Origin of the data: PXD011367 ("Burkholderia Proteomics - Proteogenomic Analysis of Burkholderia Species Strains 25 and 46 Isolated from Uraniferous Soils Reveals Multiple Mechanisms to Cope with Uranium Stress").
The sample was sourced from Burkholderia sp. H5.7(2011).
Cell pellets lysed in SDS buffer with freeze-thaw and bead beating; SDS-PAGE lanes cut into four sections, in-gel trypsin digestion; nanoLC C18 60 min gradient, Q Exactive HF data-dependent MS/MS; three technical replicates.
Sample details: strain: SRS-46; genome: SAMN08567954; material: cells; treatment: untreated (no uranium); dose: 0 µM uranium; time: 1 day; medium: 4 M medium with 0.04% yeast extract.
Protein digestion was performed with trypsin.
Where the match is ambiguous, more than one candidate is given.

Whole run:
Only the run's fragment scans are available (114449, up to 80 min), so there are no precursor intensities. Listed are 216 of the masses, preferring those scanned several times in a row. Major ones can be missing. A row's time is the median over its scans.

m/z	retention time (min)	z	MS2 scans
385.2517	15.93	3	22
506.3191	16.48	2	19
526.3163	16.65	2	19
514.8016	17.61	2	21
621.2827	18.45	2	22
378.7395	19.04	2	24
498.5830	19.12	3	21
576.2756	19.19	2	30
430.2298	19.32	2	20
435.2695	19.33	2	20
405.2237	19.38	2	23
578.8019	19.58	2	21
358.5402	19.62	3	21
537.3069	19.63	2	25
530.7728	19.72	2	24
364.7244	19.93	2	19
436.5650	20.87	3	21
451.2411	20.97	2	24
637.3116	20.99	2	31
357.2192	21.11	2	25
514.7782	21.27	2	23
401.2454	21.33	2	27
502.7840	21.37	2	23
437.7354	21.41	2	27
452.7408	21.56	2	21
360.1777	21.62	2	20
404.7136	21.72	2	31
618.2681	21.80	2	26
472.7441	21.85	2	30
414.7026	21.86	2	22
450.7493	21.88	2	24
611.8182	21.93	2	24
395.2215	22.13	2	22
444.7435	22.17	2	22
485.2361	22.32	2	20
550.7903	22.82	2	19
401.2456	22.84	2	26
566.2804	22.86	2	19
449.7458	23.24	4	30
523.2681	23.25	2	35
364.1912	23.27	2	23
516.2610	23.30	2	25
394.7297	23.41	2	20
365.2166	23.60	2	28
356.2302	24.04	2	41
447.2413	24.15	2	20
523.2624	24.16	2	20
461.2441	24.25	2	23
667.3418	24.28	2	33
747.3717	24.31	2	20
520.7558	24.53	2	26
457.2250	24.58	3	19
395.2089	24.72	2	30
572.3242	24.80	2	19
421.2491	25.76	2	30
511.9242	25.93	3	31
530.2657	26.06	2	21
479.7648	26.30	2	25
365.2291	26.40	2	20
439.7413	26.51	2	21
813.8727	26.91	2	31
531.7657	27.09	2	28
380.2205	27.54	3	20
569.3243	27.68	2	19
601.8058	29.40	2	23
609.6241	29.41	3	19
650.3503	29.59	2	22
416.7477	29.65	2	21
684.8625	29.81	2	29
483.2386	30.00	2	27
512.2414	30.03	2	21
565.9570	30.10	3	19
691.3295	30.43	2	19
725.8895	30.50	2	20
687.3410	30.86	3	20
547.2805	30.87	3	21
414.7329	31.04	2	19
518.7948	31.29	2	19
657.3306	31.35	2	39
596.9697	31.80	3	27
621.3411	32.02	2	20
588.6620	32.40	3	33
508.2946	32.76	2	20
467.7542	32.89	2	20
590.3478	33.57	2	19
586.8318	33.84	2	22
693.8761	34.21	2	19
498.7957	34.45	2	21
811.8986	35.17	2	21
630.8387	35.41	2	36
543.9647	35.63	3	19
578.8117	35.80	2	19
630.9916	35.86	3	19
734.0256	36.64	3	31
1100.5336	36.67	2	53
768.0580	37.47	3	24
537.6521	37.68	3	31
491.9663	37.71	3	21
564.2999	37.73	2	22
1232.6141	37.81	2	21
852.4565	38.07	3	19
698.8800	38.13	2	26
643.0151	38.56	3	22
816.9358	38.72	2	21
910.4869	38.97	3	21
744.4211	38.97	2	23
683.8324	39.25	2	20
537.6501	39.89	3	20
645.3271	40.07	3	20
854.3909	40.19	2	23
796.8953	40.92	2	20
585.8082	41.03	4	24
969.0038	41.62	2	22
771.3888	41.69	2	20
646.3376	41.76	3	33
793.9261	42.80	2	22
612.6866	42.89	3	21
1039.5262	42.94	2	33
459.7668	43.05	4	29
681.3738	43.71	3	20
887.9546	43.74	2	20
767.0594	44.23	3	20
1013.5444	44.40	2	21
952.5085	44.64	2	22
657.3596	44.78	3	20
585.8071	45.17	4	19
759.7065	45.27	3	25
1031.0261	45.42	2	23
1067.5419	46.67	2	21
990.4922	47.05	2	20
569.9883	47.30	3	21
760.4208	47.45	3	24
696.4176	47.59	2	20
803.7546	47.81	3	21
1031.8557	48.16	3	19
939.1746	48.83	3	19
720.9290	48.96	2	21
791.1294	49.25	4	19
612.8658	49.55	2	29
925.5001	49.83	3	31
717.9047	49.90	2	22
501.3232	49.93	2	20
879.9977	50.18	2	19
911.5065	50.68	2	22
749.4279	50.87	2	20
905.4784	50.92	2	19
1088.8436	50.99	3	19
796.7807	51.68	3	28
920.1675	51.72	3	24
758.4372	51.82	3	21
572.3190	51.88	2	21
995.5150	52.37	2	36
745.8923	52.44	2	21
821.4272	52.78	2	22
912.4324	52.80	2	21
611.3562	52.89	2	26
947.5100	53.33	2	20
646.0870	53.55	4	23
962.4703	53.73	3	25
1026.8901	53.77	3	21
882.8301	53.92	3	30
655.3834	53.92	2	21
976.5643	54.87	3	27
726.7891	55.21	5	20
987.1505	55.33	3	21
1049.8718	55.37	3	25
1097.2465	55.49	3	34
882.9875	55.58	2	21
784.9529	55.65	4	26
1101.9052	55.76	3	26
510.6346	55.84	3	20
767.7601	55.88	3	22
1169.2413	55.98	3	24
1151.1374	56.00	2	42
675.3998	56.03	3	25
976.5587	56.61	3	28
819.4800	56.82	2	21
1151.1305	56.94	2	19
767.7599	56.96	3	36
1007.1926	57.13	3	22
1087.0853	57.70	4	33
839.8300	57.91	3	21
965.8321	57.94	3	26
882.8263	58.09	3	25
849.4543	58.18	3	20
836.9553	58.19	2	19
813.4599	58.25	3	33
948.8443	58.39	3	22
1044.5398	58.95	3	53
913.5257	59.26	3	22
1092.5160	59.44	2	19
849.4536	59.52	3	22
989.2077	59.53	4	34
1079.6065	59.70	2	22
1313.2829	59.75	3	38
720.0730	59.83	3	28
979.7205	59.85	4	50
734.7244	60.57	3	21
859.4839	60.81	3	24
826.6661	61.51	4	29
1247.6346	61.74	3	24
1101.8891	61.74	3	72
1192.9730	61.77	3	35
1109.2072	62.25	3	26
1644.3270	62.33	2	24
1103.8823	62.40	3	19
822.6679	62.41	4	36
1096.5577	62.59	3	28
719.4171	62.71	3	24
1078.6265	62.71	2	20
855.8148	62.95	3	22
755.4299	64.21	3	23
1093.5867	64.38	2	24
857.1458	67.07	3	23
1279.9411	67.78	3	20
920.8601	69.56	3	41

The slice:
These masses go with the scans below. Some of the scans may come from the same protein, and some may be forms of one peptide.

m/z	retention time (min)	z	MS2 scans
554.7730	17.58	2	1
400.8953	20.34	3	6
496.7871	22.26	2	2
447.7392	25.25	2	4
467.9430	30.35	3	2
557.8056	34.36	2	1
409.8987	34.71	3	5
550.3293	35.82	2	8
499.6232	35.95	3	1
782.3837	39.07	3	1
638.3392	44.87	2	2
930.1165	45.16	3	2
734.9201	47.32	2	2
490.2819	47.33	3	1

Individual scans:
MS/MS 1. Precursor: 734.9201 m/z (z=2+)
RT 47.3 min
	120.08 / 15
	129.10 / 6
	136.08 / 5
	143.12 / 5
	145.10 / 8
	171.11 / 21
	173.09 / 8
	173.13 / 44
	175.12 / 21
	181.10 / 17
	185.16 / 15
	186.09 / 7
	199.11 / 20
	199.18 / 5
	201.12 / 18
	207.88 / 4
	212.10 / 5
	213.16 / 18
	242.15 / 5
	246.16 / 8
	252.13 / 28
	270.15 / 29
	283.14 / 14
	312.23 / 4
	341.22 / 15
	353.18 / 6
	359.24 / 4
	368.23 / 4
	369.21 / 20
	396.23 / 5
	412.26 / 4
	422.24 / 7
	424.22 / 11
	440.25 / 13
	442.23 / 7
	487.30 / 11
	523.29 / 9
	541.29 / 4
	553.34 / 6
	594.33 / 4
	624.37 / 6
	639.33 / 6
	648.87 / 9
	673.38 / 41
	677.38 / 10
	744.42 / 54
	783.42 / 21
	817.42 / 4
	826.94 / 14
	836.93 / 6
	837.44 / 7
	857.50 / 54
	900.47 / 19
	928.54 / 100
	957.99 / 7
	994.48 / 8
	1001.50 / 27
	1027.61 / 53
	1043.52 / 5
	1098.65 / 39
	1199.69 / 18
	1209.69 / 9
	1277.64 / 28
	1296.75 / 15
Peptide candidates:
1. ATPTAVALAWQIAR	99%
Assignments:
175.12 y1
246.16 y2
359.24 y3
487.30 y4
673.38 y5
744.42 y6
857.50 y7
928.54 y8
1027.61 y9
1098.65 y10
1199.69 y11
1296.75 y12
648.87 y12^2+
173.09 b2
270.15 b3
442.23 b5
541.29 b6
252.13 b3-H2O
353.18 b4-H2O
424.22 b5-H2O
523.29 b6-H2O
594.33 b7-H2O
145.10 a2
242.15 a3
143.12 internal AV-CO
171.11 internal AV
181.10 internal TP-H2O
199.11 internal TP
369.21 internal PTAV
440.25 internal PTAVA
553.34 internal PTAVAL

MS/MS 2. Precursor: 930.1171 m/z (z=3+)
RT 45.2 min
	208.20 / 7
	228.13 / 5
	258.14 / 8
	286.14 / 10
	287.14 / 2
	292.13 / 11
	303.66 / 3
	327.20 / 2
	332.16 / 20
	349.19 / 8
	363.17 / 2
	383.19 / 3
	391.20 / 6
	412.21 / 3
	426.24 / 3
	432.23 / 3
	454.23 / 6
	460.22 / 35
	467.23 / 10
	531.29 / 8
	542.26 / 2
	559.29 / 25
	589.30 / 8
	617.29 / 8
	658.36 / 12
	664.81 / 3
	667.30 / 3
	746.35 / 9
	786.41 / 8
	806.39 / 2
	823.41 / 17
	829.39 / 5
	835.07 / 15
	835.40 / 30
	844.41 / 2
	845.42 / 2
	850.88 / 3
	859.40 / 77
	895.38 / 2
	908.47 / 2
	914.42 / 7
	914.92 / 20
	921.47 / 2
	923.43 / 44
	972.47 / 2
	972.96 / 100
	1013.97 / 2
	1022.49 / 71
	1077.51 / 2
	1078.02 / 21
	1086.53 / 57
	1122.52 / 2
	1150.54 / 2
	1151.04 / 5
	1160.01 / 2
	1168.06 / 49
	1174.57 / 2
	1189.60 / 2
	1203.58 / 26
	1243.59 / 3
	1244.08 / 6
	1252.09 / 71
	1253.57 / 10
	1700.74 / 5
Peptide candidates:
1. DGLPAYQVVQPEYNLYDRAEYER	99%
Assignments:
467.23 y3
667.30 y5
823.41 y6
412.21 y6^2+
664.81 y10^2+
746.35 y11^2+
859.40 y13^2+
923.43 y14^2+
972.96 y15^2+
1022.49 y16^2+
1086.53 y17^2+
1168.06 y18^2+
1203.58 y19^2+
1252.09 y20^2+
835.07 y20^3+
286.14 b3
383.19 b4
454.23 b5
617.29 b6
287.14 y2-NH3
806.39 y6-NH3
1700.74 y13-NH3
850.88 y13-NH3^2+
914.42 y14-H2O^2+
914.92 y14-NH3^2+
1013.97 y16-NH3^2+
1077.51 y17-H2O^2+
1078.02 y17-NH3^2+
1243.59 y20-NH3^2+
258.14 a3
426.24 a5
589.30 a6
228.13 internal QV
292.13 internal YQ
327.20 internal QVV
332.16 internal PAY
363.17 internal AYQ
391.20 internal YQV
460.22 internal PAYQ
559.29 internal PAYQV
658.36 internal PAYQVV
835.40 y20^3+ isotope

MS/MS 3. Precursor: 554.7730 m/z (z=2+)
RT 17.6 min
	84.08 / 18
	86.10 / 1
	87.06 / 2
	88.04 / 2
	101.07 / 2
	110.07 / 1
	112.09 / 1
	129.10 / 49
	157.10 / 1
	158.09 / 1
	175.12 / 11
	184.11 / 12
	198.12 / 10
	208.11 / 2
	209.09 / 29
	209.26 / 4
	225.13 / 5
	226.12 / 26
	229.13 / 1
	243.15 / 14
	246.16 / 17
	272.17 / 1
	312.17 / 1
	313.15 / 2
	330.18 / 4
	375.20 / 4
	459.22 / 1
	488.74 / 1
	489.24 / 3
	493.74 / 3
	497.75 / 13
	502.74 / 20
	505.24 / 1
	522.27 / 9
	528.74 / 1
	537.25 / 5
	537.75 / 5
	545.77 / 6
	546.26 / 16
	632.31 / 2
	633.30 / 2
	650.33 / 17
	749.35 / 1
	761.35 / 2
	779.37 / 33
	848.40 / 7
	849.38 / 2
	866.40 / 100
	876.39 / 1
Peptide candidates:
1. NKSEQFEAR	99%
Assignments:
175.12 y1
246.16 y2
375.20 y3
522.27 y4
650.33 y5
779.37 y6
866.40 y7
497.75 y8^2+
243.15 b2
330.18 b3
459.22 b4
158.09 y1-NH3
229.13 y2-NH3
505.24 y4-NH3
632.31 y5-H2O
633.30 y5-NH3
761.35 y6-H2O
849.38 y7-NH3
488.74 y8-H2O^2+
489.24 y8-NH3^2+
225.13 b2-H2O
226.12 b2-NH3
312.17 b3-H2O
313.15 b3-NH3
87.06 a1
545.77 prec-H2O^2+
546.26 prec-NH3^2+
84.08 Imm-K-NH3
101.07 Imm-Q
112.09 Imm-R-NH3

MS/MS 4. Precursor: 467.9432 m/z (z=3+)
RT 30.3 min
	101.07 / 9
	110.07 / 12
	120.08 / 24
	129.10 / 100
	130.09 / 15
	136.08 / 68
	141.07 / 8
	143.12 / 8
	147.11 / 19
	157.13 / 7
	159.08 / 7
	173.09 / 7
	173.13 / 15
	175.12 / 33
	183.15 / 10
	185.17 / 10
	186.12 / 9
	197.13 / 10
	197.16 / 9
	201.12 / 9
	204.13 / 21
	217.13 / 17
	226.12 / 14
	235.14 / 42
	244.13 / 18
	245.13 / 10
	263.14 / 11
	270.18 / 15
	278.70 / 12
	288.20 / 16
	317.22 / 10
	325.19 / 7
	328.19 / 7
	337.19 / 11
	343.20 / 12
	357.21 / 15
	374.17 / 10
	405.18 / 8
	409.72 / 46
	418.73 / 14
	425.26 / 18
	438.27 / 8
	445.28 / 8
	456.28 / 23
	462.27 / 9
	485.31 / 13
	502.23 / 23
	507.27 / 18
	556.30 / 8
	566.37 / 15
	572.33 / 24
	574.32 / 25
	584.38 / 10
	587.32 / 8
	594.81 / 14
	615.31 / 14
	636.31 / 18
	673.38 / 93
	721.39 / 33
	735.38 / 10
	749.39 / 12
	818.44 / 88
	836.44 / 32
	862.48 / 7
Peptide candidates:
1. KLDKVPFEQIGK	98%
Assignments:
147.11 y1
204.13 y2
317.22 y3
445.28 y4
574.32 y5
721.39 y6
818.44 y7
409.72 y7^2+
357.21 b3
485.31 b4
584.38 b5
129.10 y1-H2O
130.09 y1-NH3
186.12 y2-H2O
566.37 b5-H2O
462.27 prec-NH3^3+
343.20 internal DKV
374.17 internal PFE
405.18 internal FEQ
456.28 internal LDKV
502.23 internal PFEQ
101.07 Imm-Q
120.08 Imm-F

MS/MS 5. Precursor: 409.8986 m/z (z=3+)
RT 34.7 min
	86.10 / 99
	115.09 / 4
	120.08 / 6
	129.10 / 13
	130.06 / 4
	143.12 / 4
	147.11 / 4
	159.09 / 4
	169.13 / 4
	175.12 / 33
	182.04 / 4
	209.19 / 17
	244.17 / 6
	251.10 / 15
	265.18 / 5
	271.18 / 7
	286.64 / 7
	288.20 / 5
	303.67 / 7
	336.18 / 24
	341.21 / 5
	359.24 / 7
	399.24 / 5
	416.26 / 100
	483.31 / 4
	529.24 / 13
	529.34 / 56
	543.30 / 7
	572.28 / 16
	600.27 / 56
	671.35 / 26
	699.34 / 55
Peptide candidates:
1. AADRDAVLGALR	99%
Assignments:
175.12 y1
288.20 y2
359.24 y3
416.26 y4
529.34 y5
265.18 y5^2+
543.30 y10^2+
529.24 b5
600.27 b6
699.34 b7
271.18 y2-NH3
399.24 y4-NH3
115.09 a2
572.28 a6
671.35 a7
86.10 Imm-L/I

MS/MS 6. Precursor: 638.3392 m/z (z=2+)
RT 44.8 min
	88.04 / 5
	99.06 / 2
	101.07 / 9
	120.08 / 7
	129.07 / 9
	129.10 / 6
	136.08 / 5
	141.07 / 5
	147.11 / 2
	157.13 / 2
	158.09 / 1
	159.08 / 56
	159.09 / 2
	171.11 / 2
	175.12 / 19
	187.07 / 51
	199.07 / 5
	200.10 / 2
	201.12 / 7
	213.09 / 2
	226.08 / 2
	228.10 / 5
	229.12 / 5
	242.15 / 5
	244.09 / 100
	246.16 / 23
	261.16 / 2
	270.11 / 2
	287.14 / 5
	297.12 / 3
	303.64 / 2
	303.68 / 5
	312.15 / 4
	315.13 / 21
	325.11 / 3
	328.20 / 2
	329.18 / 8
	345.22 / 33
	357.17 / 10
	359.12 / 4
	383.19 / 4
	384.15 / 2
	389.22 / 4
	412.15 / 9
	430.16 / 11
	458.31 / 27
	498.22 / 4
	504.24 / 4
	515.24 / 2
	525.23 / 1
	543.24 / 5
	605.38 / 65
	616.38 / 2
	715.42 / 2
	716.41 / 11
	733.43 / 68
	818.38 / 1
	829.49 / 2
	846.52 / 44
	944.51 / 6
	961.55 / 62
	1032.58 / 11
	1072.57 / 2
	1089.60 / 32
Peptide candidates:
1. DAGADLQFIVAR	99%
Assignments:
175.12 y1
246.16 y2
345.22 y3
458.31 y4
605.38 y5
733.43 y6
846.52 y7
961.55 y8
1032.58 y9
1089.60 y10
187.07 b2
244.09 b3
315.13 b4
430.16 b5
543.24 b6
158.09 y1-NH3
328.20 y3-NH3
716.41 y6-NH3
829.49 y7-NH3
944.51 y8-NH3
226.08 b3-H2O
297.12 b4-H2O
412.15 b5-H2O
525.23 b6-H2O
88.04 a1
159.08 a2
287.14 a4
515.24 a6
129.07 internal AG
171.11 internal VA
200.10 internal AGA
201.12 internal DL-CO
229.12 internal DL
242.15 internal LQ
261.16 internal FI
357.17 internal DLQ
389.22 internal LQF
504.24 internal DLQF
101.07 Imm-Q
120.08 Imm-F

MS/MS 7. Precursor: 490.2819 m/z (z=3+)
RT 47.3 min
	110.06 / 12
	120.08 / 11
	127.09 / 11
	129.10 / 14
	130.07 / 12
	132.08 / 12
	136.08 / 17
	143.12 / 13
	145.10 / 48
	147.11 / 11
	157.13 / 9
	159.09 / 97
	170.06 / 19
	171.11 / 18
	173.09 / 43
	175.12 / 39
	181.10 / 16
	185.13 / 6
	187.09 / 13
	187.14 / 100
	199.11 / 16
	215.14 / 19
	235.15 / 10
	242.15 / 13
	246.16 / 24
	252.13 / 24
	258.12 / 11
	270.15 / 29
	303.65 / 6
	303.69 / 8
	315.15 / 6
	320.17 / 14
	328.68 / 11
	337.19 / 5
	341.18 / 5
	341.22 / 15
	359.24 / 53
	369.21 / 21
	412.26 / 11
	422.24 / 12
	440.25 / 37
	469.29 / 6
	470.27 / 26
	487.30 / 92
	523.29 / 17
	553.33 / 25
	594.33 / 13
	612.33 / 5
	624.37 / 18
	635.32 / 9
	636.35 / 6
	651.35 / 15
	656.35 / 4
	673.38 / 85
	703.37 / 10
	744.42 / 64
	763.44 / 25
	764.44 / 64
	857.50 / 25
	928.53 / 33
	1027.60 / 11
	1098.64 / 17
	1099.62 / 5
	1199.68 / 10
The same neutral mass as scan 1, in a different charge state and at about the same time. The peaks in common include scan 1's y4, y5, y6, y7, y8, y9, y10 and y11.
Peptide candidates:
1. ATPTAVALAWQIAR	99%
Assignments:
175.12 y1
246.16 y2
359.24 y3
487.30 y4
673.38 y5
337.19 y5^2+
744.42 y6
857.50 y7
928.53 y8
1027.60 y9
1098.64 y10
1199.68 y11
173.09 b2
270.15 b3
612.33 b7
469.29 y4-H2O
470.27 y4-NH3
656.35 y5-NH3
328.68 y5-NH3^2+
252.13 b3-H2O
523.29 b6-H2O
594.33 b7-H2O
145.10 a2
242.15 a3
143.12 internal AV-CO
157.13 internal AL-CO
171.11 internal AV
181.10 internal TP-H2O
185.13 internal AL
199.11 internal TP
258.12 internal AW
315.15 internal WQ
369.21 internal PTAV
440.25 internal PTAVA
553.33 internal PTAVAL
159.09 Imm-W

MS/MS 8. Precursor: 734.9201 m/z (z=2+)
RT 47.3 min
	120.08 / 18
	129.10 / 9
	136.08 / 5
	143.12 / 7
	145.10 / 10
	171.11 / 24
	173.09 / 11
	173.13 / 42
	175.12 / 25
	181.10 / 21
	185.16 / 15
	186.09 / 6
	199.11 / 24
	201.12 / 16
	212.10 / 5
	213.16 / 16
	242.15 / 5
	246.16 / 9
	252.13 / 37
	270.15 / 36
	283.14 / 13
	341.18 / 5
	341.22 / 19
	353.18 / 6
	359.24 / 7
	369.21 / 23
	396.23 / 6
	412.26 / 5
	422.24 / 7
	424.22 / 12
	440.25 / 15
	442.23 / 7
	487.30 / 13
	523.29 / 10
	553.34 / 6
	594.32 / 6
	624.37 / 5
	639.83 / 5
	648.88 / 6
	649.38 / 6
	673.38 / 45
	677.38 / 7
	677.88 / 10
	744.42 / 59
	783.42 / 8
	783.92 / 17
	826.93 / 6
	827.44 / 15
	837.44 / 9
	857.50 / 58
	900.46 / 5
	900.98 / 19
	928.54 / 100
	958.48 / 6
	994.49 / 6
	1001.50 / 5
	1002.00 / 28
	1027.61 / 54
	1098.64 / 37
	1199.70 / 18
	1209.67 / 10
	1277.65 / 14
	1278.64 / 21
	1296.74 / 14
Same precursor as scan 1 and at about the same time. The peaks in common include scan 1's y6, y7, y8, y9, y10, y11, y12 and y12^2+.
Peptide candidates:
1. ATPTAVALAWQIAR	99%
Assignments:
175.12 y1
246.16 y2
359.24 y3
487.30 y4
673.38 y5
744.42 y6
857.50 y7
928.54 y8
1027.61 y9
1098.64 y10
1199.70 y11
1296.74 y12
648.88 y12^2+
173.09 b2
270.15 b3
442.23 b5
252.13 b3-H2O
353.18 b4-H2O
424.22 b5-H2O
523.29 b6-H2O
594.32 b7-H2O
145.10 a2
242.15 a3
143.12 internal AV-CO
171.11 internal AV
181.10 internal TP-H2O
199.11 internal TP
369.21 internal PTAV
440.25 internal PTAVA
553.34 internal PTAVAL
649.38 y12^2+ isotope

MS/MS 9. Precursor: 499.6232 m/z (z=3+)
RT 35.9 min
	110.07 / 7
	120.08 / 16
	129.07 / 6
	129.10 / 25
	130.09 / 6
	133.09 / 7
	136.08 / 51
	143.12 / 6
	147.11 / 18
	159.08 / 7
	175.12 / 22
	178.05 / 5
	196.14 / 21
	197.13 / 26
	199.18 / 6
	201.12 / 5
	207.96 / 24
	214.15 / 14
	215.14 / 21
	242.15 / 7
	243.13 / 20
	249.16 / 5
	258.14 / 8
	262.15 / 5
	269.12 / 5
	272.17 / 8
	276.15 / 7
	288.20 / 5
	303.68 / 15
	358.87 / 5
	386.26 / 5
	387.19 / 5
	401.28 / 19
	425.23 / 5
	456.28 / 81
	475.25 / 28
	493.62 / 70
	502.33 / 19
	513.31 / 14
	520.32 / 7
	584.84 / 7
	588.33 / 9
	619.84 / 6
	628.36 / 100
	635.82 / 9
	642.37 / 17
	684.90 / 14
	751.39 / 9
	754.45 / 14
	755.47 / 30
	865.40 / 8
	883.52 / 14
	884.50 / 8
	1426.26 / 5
Peptide candidates:
1. QLSERPGNLTLLR	99%
Assignments:
175.12 y1
288.20 y2
401.28 y3
502.33 y4
883.52 y8
520.32 y9^2+
584.84 y10^2+
628.36 y11^2+
684.90 y12^2+
242.15 b2
619.84 y11-NH3^2+
214.15 a2
493.62 prec-H2O^3+
269.12 internal PGN
425.23 internal RPGN

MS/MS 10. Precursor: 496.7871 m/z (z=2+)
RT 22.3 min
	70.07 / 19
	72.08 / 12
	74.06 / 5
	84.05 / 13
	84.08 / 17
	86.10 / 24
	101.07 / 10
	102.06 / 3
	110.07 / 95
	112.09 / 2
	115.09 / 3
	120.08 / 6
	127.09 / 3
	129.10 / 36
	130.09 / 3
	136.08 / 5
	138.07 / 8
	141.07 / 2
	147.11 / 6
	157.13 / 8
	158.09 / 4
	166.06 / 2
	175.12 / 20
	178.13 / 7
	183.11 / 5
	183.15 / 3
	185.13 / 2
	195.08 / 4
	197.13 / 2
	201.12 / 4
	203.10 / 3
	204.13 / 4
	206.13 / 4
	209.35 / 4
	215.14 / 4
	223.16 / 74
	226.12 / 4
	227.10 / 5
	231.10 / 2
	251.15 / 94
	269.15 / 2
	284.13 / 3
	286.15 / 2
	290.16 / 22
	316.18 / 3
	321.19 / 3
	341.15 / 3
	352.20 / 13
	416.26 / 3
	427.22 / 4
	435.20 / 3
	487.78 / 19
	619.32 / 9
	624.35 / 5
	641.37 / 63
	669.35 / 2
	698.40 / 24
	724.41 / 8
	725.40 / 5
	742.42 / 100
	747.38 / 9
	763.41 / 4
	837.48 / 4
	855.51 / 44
Peptide candidates:
1. HLTPQLQR	99%
Assignments:
175.12 y1
416.26 y3
641.37 y5
321.19 y5^2+
742.42 y6
855.51 y7
251.15 b2
352.20 b3
158.09 y1-NH3
286.15 y2-NH3
624.35 y5-NH3
724.41 y6-H2O
725.40 y6-NH3
223.16 a2
487.78 prec-H2O^2+
197.13 internal LT-H2O
215.14 internal LT
226.12 internal PQ
70.07 Imm-P
74.06 Imm-T
84.05 Imm-Q-NH3
86.10 Imm-L/I
101.07 Imm-Q
110.07 Imm-H
112.09 Imm-R-NH3

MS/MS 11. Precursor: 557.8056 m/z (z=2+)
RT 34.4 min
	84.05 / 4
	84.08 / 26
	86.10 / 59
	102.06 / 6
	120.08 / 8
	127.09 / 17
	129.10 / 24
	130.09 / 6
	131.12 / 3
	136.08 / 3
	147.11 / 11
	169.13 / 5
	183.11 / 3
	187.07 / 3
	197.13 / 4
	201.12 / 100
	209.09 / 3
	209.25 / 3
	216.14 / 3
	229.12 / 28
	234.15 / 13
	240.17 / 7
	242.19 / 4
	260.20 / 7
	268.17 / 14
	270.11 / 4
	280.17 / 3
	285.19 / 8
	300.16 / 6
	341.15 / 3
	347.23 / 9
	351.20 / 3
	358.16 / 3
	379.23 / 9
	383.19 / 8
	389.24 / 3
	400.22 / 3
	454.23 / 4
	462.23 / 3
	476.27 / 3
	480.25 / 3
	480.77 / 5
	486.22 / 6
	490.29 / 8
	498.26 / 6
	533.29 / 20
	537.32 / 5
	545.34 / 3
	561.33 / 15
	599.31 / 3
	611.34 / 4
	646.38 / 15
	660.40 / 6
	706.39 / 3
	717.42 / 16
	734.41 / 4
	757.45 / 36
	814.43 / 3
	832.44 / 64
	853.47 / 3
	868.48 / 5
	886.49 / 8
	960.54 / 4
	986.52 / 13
Peptide candidates:
1. DIEPVATELK	99%
Assignments:
147.11 y1
260.20 y2
389.24 y3
490.29 y4
561.33 y5
660.40 y6
757.45 y7
379.23 y7^2+
886.49 y8
229.12 b2
358.16 b3
129.10 y1-H2O
130.09 y1-NH3
242.19 y2-H2O
868.48 y8-H2O
201.12 a2
169.13 internal PV-CO
197.13 internal PV
268.17 internal PVA
498.26 internal PVATE
611.34 internal PVATEL
84.05 Imm-E-H2O
84.08 Imm-K-NH3
86.10 Imm-L/I
102.06 Imm-E

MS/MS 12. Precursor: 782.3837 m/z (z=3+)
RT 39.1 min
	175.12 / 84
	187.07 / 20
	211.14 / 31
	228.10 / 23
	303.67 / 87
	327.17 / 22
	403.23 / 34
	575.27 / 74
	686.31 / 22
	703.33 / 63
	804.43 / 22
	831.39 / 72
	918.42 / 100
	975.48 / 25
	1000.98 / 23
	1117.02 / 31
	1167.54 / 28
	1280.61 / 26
Peptide candidates:
1. IPVAVAHGEGYADFSQQGDIDR	90%
Assignments:
175.12 y1
403.23 y3
575.27 y5
703.33 y6
831.39 y7
918.42 y8
211.14 b2
1280.61 b13
686.31 y6-NH3
187.07 internal GE

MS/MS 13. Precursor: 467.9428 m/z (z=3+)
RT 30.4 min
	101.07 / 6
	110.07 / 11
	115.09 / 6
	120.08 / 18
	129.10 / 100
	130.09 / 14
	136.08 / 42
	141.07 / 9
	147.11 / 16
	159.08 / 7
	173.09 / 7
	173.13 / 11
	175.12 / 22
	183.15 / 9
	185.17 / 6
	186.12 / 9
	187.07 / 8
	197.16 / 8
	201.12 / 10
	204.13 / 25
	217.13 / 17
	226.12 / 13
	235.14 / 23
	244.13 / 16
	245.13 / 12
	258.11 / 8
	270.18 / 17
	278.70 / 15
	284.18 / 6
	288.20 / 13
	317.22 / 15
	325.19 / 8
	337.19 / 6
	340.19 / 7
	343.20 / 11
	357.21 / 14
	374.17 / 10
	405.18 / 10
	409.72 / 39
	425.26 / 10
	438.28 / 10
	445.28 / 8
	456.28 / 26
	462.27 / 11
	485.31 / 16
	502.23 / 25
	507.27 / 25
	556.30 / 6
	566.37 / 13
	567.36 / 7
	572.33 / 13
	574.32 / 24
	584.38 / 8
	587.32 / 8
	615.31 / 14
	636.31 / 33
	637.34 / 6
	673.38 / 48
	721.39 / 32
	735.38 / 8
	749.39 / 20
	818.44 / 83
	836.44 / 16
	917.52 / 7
The same precursor as scan 4 and at about the same time. Recurring here: that scan's y1, y2, y3, y4, y5, y6, y7 and y7^2+.
Peptide candidates:
1. KLDKVPFEQIGK	98%
Assignments:
147.11 y1
204.13 y2
317.22 y3
445.28 y4
574.32 y5
721.39 y6
818.44 y7
409.72 y7^2+
917.52 y8
357.21 b3
485.31 b4
584.38 b5
129.10 y1-H2O
130.09 y1-NH3
186.12 y2-H2O
556.30 y5-H2O
340.19 b3-NH3
566.37 b5-H2O
284.18 b5-NH3^2+
462.27 prec-NH3^3+
343.20 internal DKV
374.17 internal PFE
405.18 internal FEQ
456.28 internal LDKV
502.23 internal PFEQ
615.31 internal PFEQI
101.07 Imm-Q
120.08 Imm-F

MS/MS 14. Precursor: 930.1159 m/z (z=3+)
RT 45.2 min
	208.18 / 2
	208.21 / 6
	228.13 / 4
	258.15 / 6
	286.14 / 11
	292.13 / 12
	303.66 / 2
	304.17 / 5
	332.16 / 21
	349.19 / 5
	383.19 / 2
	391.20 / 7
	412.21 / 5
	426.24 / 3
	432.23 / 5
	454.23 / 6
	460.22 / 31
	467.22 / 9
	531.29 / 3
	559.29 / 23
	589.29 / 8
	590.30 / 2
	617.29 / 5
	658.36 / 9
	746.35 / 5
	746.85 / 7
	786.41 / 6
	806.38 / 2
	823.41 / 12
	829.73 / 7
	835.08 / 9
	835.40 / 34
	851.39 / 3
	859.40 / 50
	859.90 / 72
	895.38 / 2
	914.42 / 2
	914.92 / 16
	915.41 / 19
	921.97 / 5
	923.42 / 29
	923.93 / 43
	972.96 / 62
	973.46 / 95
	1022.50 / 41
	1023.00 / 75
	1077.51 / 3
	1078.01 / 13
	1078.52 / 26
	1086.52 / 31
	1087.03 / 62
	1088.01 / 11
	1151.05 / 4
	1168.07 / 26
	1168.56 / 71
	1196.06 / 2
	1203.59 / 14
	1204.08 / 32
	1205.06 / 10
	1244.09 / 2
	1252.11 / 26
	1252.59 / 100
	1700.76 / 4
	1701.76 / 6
Same precursor as scan 2 and at about the same time. Shared peaks include scan 2's y13^2+, y14^2+, y15^2+, y16^2+, y17^2+, y18^2+, y19^2+ and y20^2+.
Peptide candidates:
1. DGLPAYQVVQPEYNLYDRAEYER	99%
Assignments:
304.17 y2
467.22 y3
823.41 y6
412.21 y6^2+
746.35 y11^2+
859.40 y13^2+
923.42 y14^2+
972.96 y15^2+
1022.50 y16^2+
1086.52 y17^2+
1168.07 y18^2+
1203.59 y19^2+
1252.11 y20^2+
286.14 b3
383.19 b4
454.23 b5
617.29 b6
806.38 y6-NH3
1700.76 y13-NH3
914.42 y14-H2O^2+
914.92 y14-NH3^2+
1077.51 y17-H2O^2+
1078.01 y17-NH3^2+
258.15 a3
426.24 a5
332.16 internal PAY
391.20 internal YQV
460.22 internal PAYQ
559.29 internal PAYQV
658.36 internal PAYQVV
746.85 y11^2+ isotope
859.90 y13^2+ isotope
923.93 y14^2+ isotope
973.46 y15^2+ isotope
1023.00 y16^2+ isotope
1078.52 y17-NH3^2+ isotope
1087.03 y17^2+ isotope
1204.08 y19^2+ isotope
1701.76 y13-NH3 isotope

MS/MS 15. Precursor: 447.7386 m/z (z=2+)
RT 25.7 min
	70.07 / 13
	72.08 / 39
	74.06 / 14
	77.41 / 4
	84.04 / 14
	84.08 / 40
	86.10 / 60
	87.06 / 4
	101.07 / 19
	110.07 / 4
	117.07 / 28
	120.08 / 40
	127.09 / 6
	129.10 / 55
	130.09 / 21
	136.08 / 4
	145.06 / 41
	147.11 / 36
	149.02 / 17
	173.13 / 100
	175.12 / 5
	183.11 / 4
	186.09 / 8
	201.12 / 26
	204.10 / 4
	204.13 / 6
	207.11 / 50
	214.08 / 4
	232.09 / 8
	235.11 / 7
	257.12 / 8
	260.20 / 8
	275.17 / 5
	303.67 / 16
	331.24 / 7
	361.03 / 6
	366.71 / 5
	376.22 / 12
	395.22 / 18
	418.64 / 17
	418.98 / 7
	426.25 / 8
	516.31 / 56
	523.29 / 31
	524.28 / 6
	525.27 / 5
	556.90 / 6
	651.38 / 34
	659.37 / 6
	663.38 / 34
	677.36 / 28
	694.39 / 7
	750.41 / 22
Peptide candidates:
1. SGSFGQALK	99%
Assignments:
147.11 y1
260.20 y2
331.24 y3
516.31 y5
663.38 y6
750.41 y7
145.06 b2
232.09 b3
129.10 y1-H2O
130.09 y1-NH3
366.71 y7-H2O^2+
395.22 y8-H2O^2+
214.08 b3-H2O
117.07 a2
204.10 a3
257.12 internal GQA
84.04 Imm-Q-NH3
84.08 Imm-K-NH3
86.10 Imm-L/I
101.07 Imm-Q
120.08 Imm-F

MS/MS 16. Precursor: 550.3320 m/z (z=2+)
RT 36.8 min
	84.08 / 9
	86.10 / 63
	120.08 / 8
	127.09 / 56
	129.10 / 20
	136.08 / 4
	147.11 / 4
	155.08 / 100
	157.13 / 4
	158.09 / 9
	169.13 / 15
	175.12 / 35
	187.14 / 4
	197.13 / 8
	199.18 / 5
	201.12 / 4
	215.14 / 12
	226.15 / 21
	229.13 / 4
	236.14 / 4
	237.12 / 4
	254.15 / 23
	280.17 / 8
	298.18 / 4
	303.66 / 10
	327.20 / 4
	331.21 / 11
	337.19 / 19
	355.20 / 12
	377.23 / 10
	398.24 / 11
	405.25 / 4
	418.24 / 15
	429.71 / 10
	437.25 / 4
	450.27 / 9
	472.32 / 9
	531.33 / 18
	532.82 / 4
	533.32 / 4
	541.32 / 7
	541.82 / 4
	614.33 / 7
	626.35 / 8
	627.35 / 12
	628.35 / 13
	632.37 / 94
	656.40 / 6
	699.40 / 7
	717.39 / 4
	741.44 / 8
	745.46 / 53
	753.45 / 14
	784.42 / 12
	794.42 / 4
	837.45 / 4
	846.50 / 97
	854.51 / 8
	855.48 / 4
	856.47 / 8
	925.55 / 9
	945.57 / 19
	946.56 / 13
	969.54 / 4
Peptide candidates: no peptide assigned

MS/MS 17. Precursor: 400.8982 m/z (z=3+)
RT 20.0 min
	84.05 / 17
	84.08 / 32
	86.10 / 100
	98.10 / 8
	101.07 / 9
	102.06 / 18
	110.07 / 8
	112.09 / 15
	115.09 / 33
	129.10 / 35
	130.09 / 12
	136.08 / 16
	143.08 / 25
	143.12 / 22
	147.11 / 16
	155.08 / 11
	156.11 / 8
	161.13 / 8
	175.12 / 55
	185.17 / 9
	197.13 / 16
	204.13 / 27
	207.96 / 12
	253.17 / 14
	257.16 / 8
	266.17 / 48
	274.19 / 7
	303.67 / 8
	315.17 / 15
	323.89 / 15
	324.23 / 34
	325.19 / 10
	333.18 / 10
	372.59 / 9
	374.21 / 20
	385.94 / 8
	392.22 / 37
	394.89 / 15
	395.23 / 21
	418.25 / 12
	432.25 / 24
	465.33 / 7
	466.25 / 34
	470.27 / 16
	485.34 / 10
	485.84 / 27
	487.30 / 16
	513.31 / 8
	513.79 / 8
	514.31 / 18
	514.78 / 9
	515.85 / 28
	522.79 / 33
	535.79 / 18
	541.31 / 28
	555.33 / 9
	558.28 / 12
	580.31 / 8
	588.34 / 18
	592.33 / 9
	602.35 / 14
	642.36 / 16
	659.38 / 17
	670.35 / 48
Peptide candidates:
1. LREAAEISRR	80%
2. something else	20%
Assignments:
175.12 y1
418.25 y3
266.17 y4^2+
466.25 y8^2+
470.27 b4
541.31 b5
670.35 b6
392.22 b7^2+
513.79 b9^2+
514.31 y4-NH3
535.79 y9-NH3^2+
253.17 b2-NH3
513.31 a5
642.36 a6
394.89 prec-H2O^3+
395.23 prec-NH3^3+
115.09 internal AA-CO
143.08 internal AA
84.05 Imm-E-H2O
86.10 Imm-L/I
102.06 Imm-E
112.09 Imm-R-NH3

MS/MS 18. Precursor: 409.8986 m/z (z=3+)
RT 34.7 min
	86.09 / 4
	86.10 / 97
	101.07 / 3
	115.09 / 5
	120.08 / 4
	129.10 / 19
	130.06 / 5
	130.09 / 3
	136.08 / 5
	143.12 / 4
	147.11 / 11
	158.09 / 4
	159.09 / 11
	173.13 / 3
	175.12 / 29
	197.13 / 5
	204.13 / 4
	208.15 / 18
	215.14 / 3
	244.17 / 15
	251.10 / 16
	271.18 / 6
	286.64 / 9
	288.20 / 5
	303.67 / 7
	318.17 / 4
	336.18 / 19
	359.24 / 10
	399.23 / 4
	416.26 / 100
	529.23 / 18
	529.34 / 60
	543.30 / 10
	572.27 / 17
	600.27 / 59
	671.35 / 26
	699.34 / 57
The same precursor as scan 5 and at about the same time. Shared peaks include that scan's b6, b7, y1, y2, y3, y4, y5 and y10^2+.
Peptide candidates:
1. AADRDAVLGALR	99%
Assignments:
175.12 y1
288.20 y2
359.24 y3
416.26 y4
529.34 y5
543.30 y10^2+
529.23 b5
600.27 b6
699.34 b7
158.09 y1-NH3
271.18 y2-NH3
399.23 y4-NH3
115.09 a2
572.27 a6
671.35 a7
86.10 Imm-L/I

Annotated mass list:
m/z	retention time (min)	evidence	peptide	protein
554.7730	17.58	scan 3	NKSEQFEAR	purL
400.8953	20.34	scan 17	LREAAEISRR (uncertain)	Alcohol dehydrogenase (A0ABD6Q109), if the peptide is right
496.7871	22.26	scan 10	HLTPQLQR	purL
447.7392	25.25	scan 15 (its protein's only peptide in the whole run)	SGSFGQALK	DUF2970 domain-containing protein (A0A106WIM1) (rests on one peptide)
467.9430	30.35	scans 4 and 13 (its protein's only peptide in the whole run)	KLDKVPFEQIGK	a variant or close relative of MCE family protein (A0AB74D758) (rests on one peptide)
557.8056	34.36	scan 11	DIEPVATELK	Alcohol dehydrogenase (A0ABD6Q109)
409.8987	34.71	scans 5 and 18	AADRDAVLGALR	purL
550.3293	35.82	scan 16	unknown	-
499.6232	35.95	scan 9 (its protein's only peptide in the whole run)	QLSERPGNLTLLR	Acyl-CoA-binding protein (A0ABD6PZ68) (rests on one peptide)
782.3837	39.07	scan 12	IPVAVAHGEGYADFSQQGDIDR	purL
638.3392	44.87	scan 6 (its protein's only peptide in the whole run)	DAGADLQFIVAR	Amino acid-binding protein (A0A1B4Q226) (rests on one peptide)
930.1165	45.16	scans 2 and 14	DGLPAYQVVQPEYNLYDRAEYER	Alcohol dehydrogenase (A0ABD6Q109)
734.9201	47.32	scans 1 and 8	ATPTAVALAWQIAR	Alcohol dehydrogenase (A0ABD6Q109)
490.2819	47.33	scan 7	ATPTAVALAWQIAR	Alcohol dehydrogenase (A0ABD6Q109)

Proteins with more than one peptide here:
- Scans 1, 2, 7, 8, 11 and 14: 3 peptides of Alcohol dehydrogenase (BGV66_19200, A0ABD6Q109, Burkholderia ubonensis). These scans cover residues 172-204 and 261-274 of its 315 residues. Scan 17 may belong here too.
- Scans 3, 5, 10, 12 and 18: 4 peptides of Phosphoribosylformylglycinamidine synthase (purL, A0A107FEH9, Burkholderia ubonensis). These scans cover residues 849-856, 996-1007, 1223-1231 and 1253-1274 of its 1354 residues.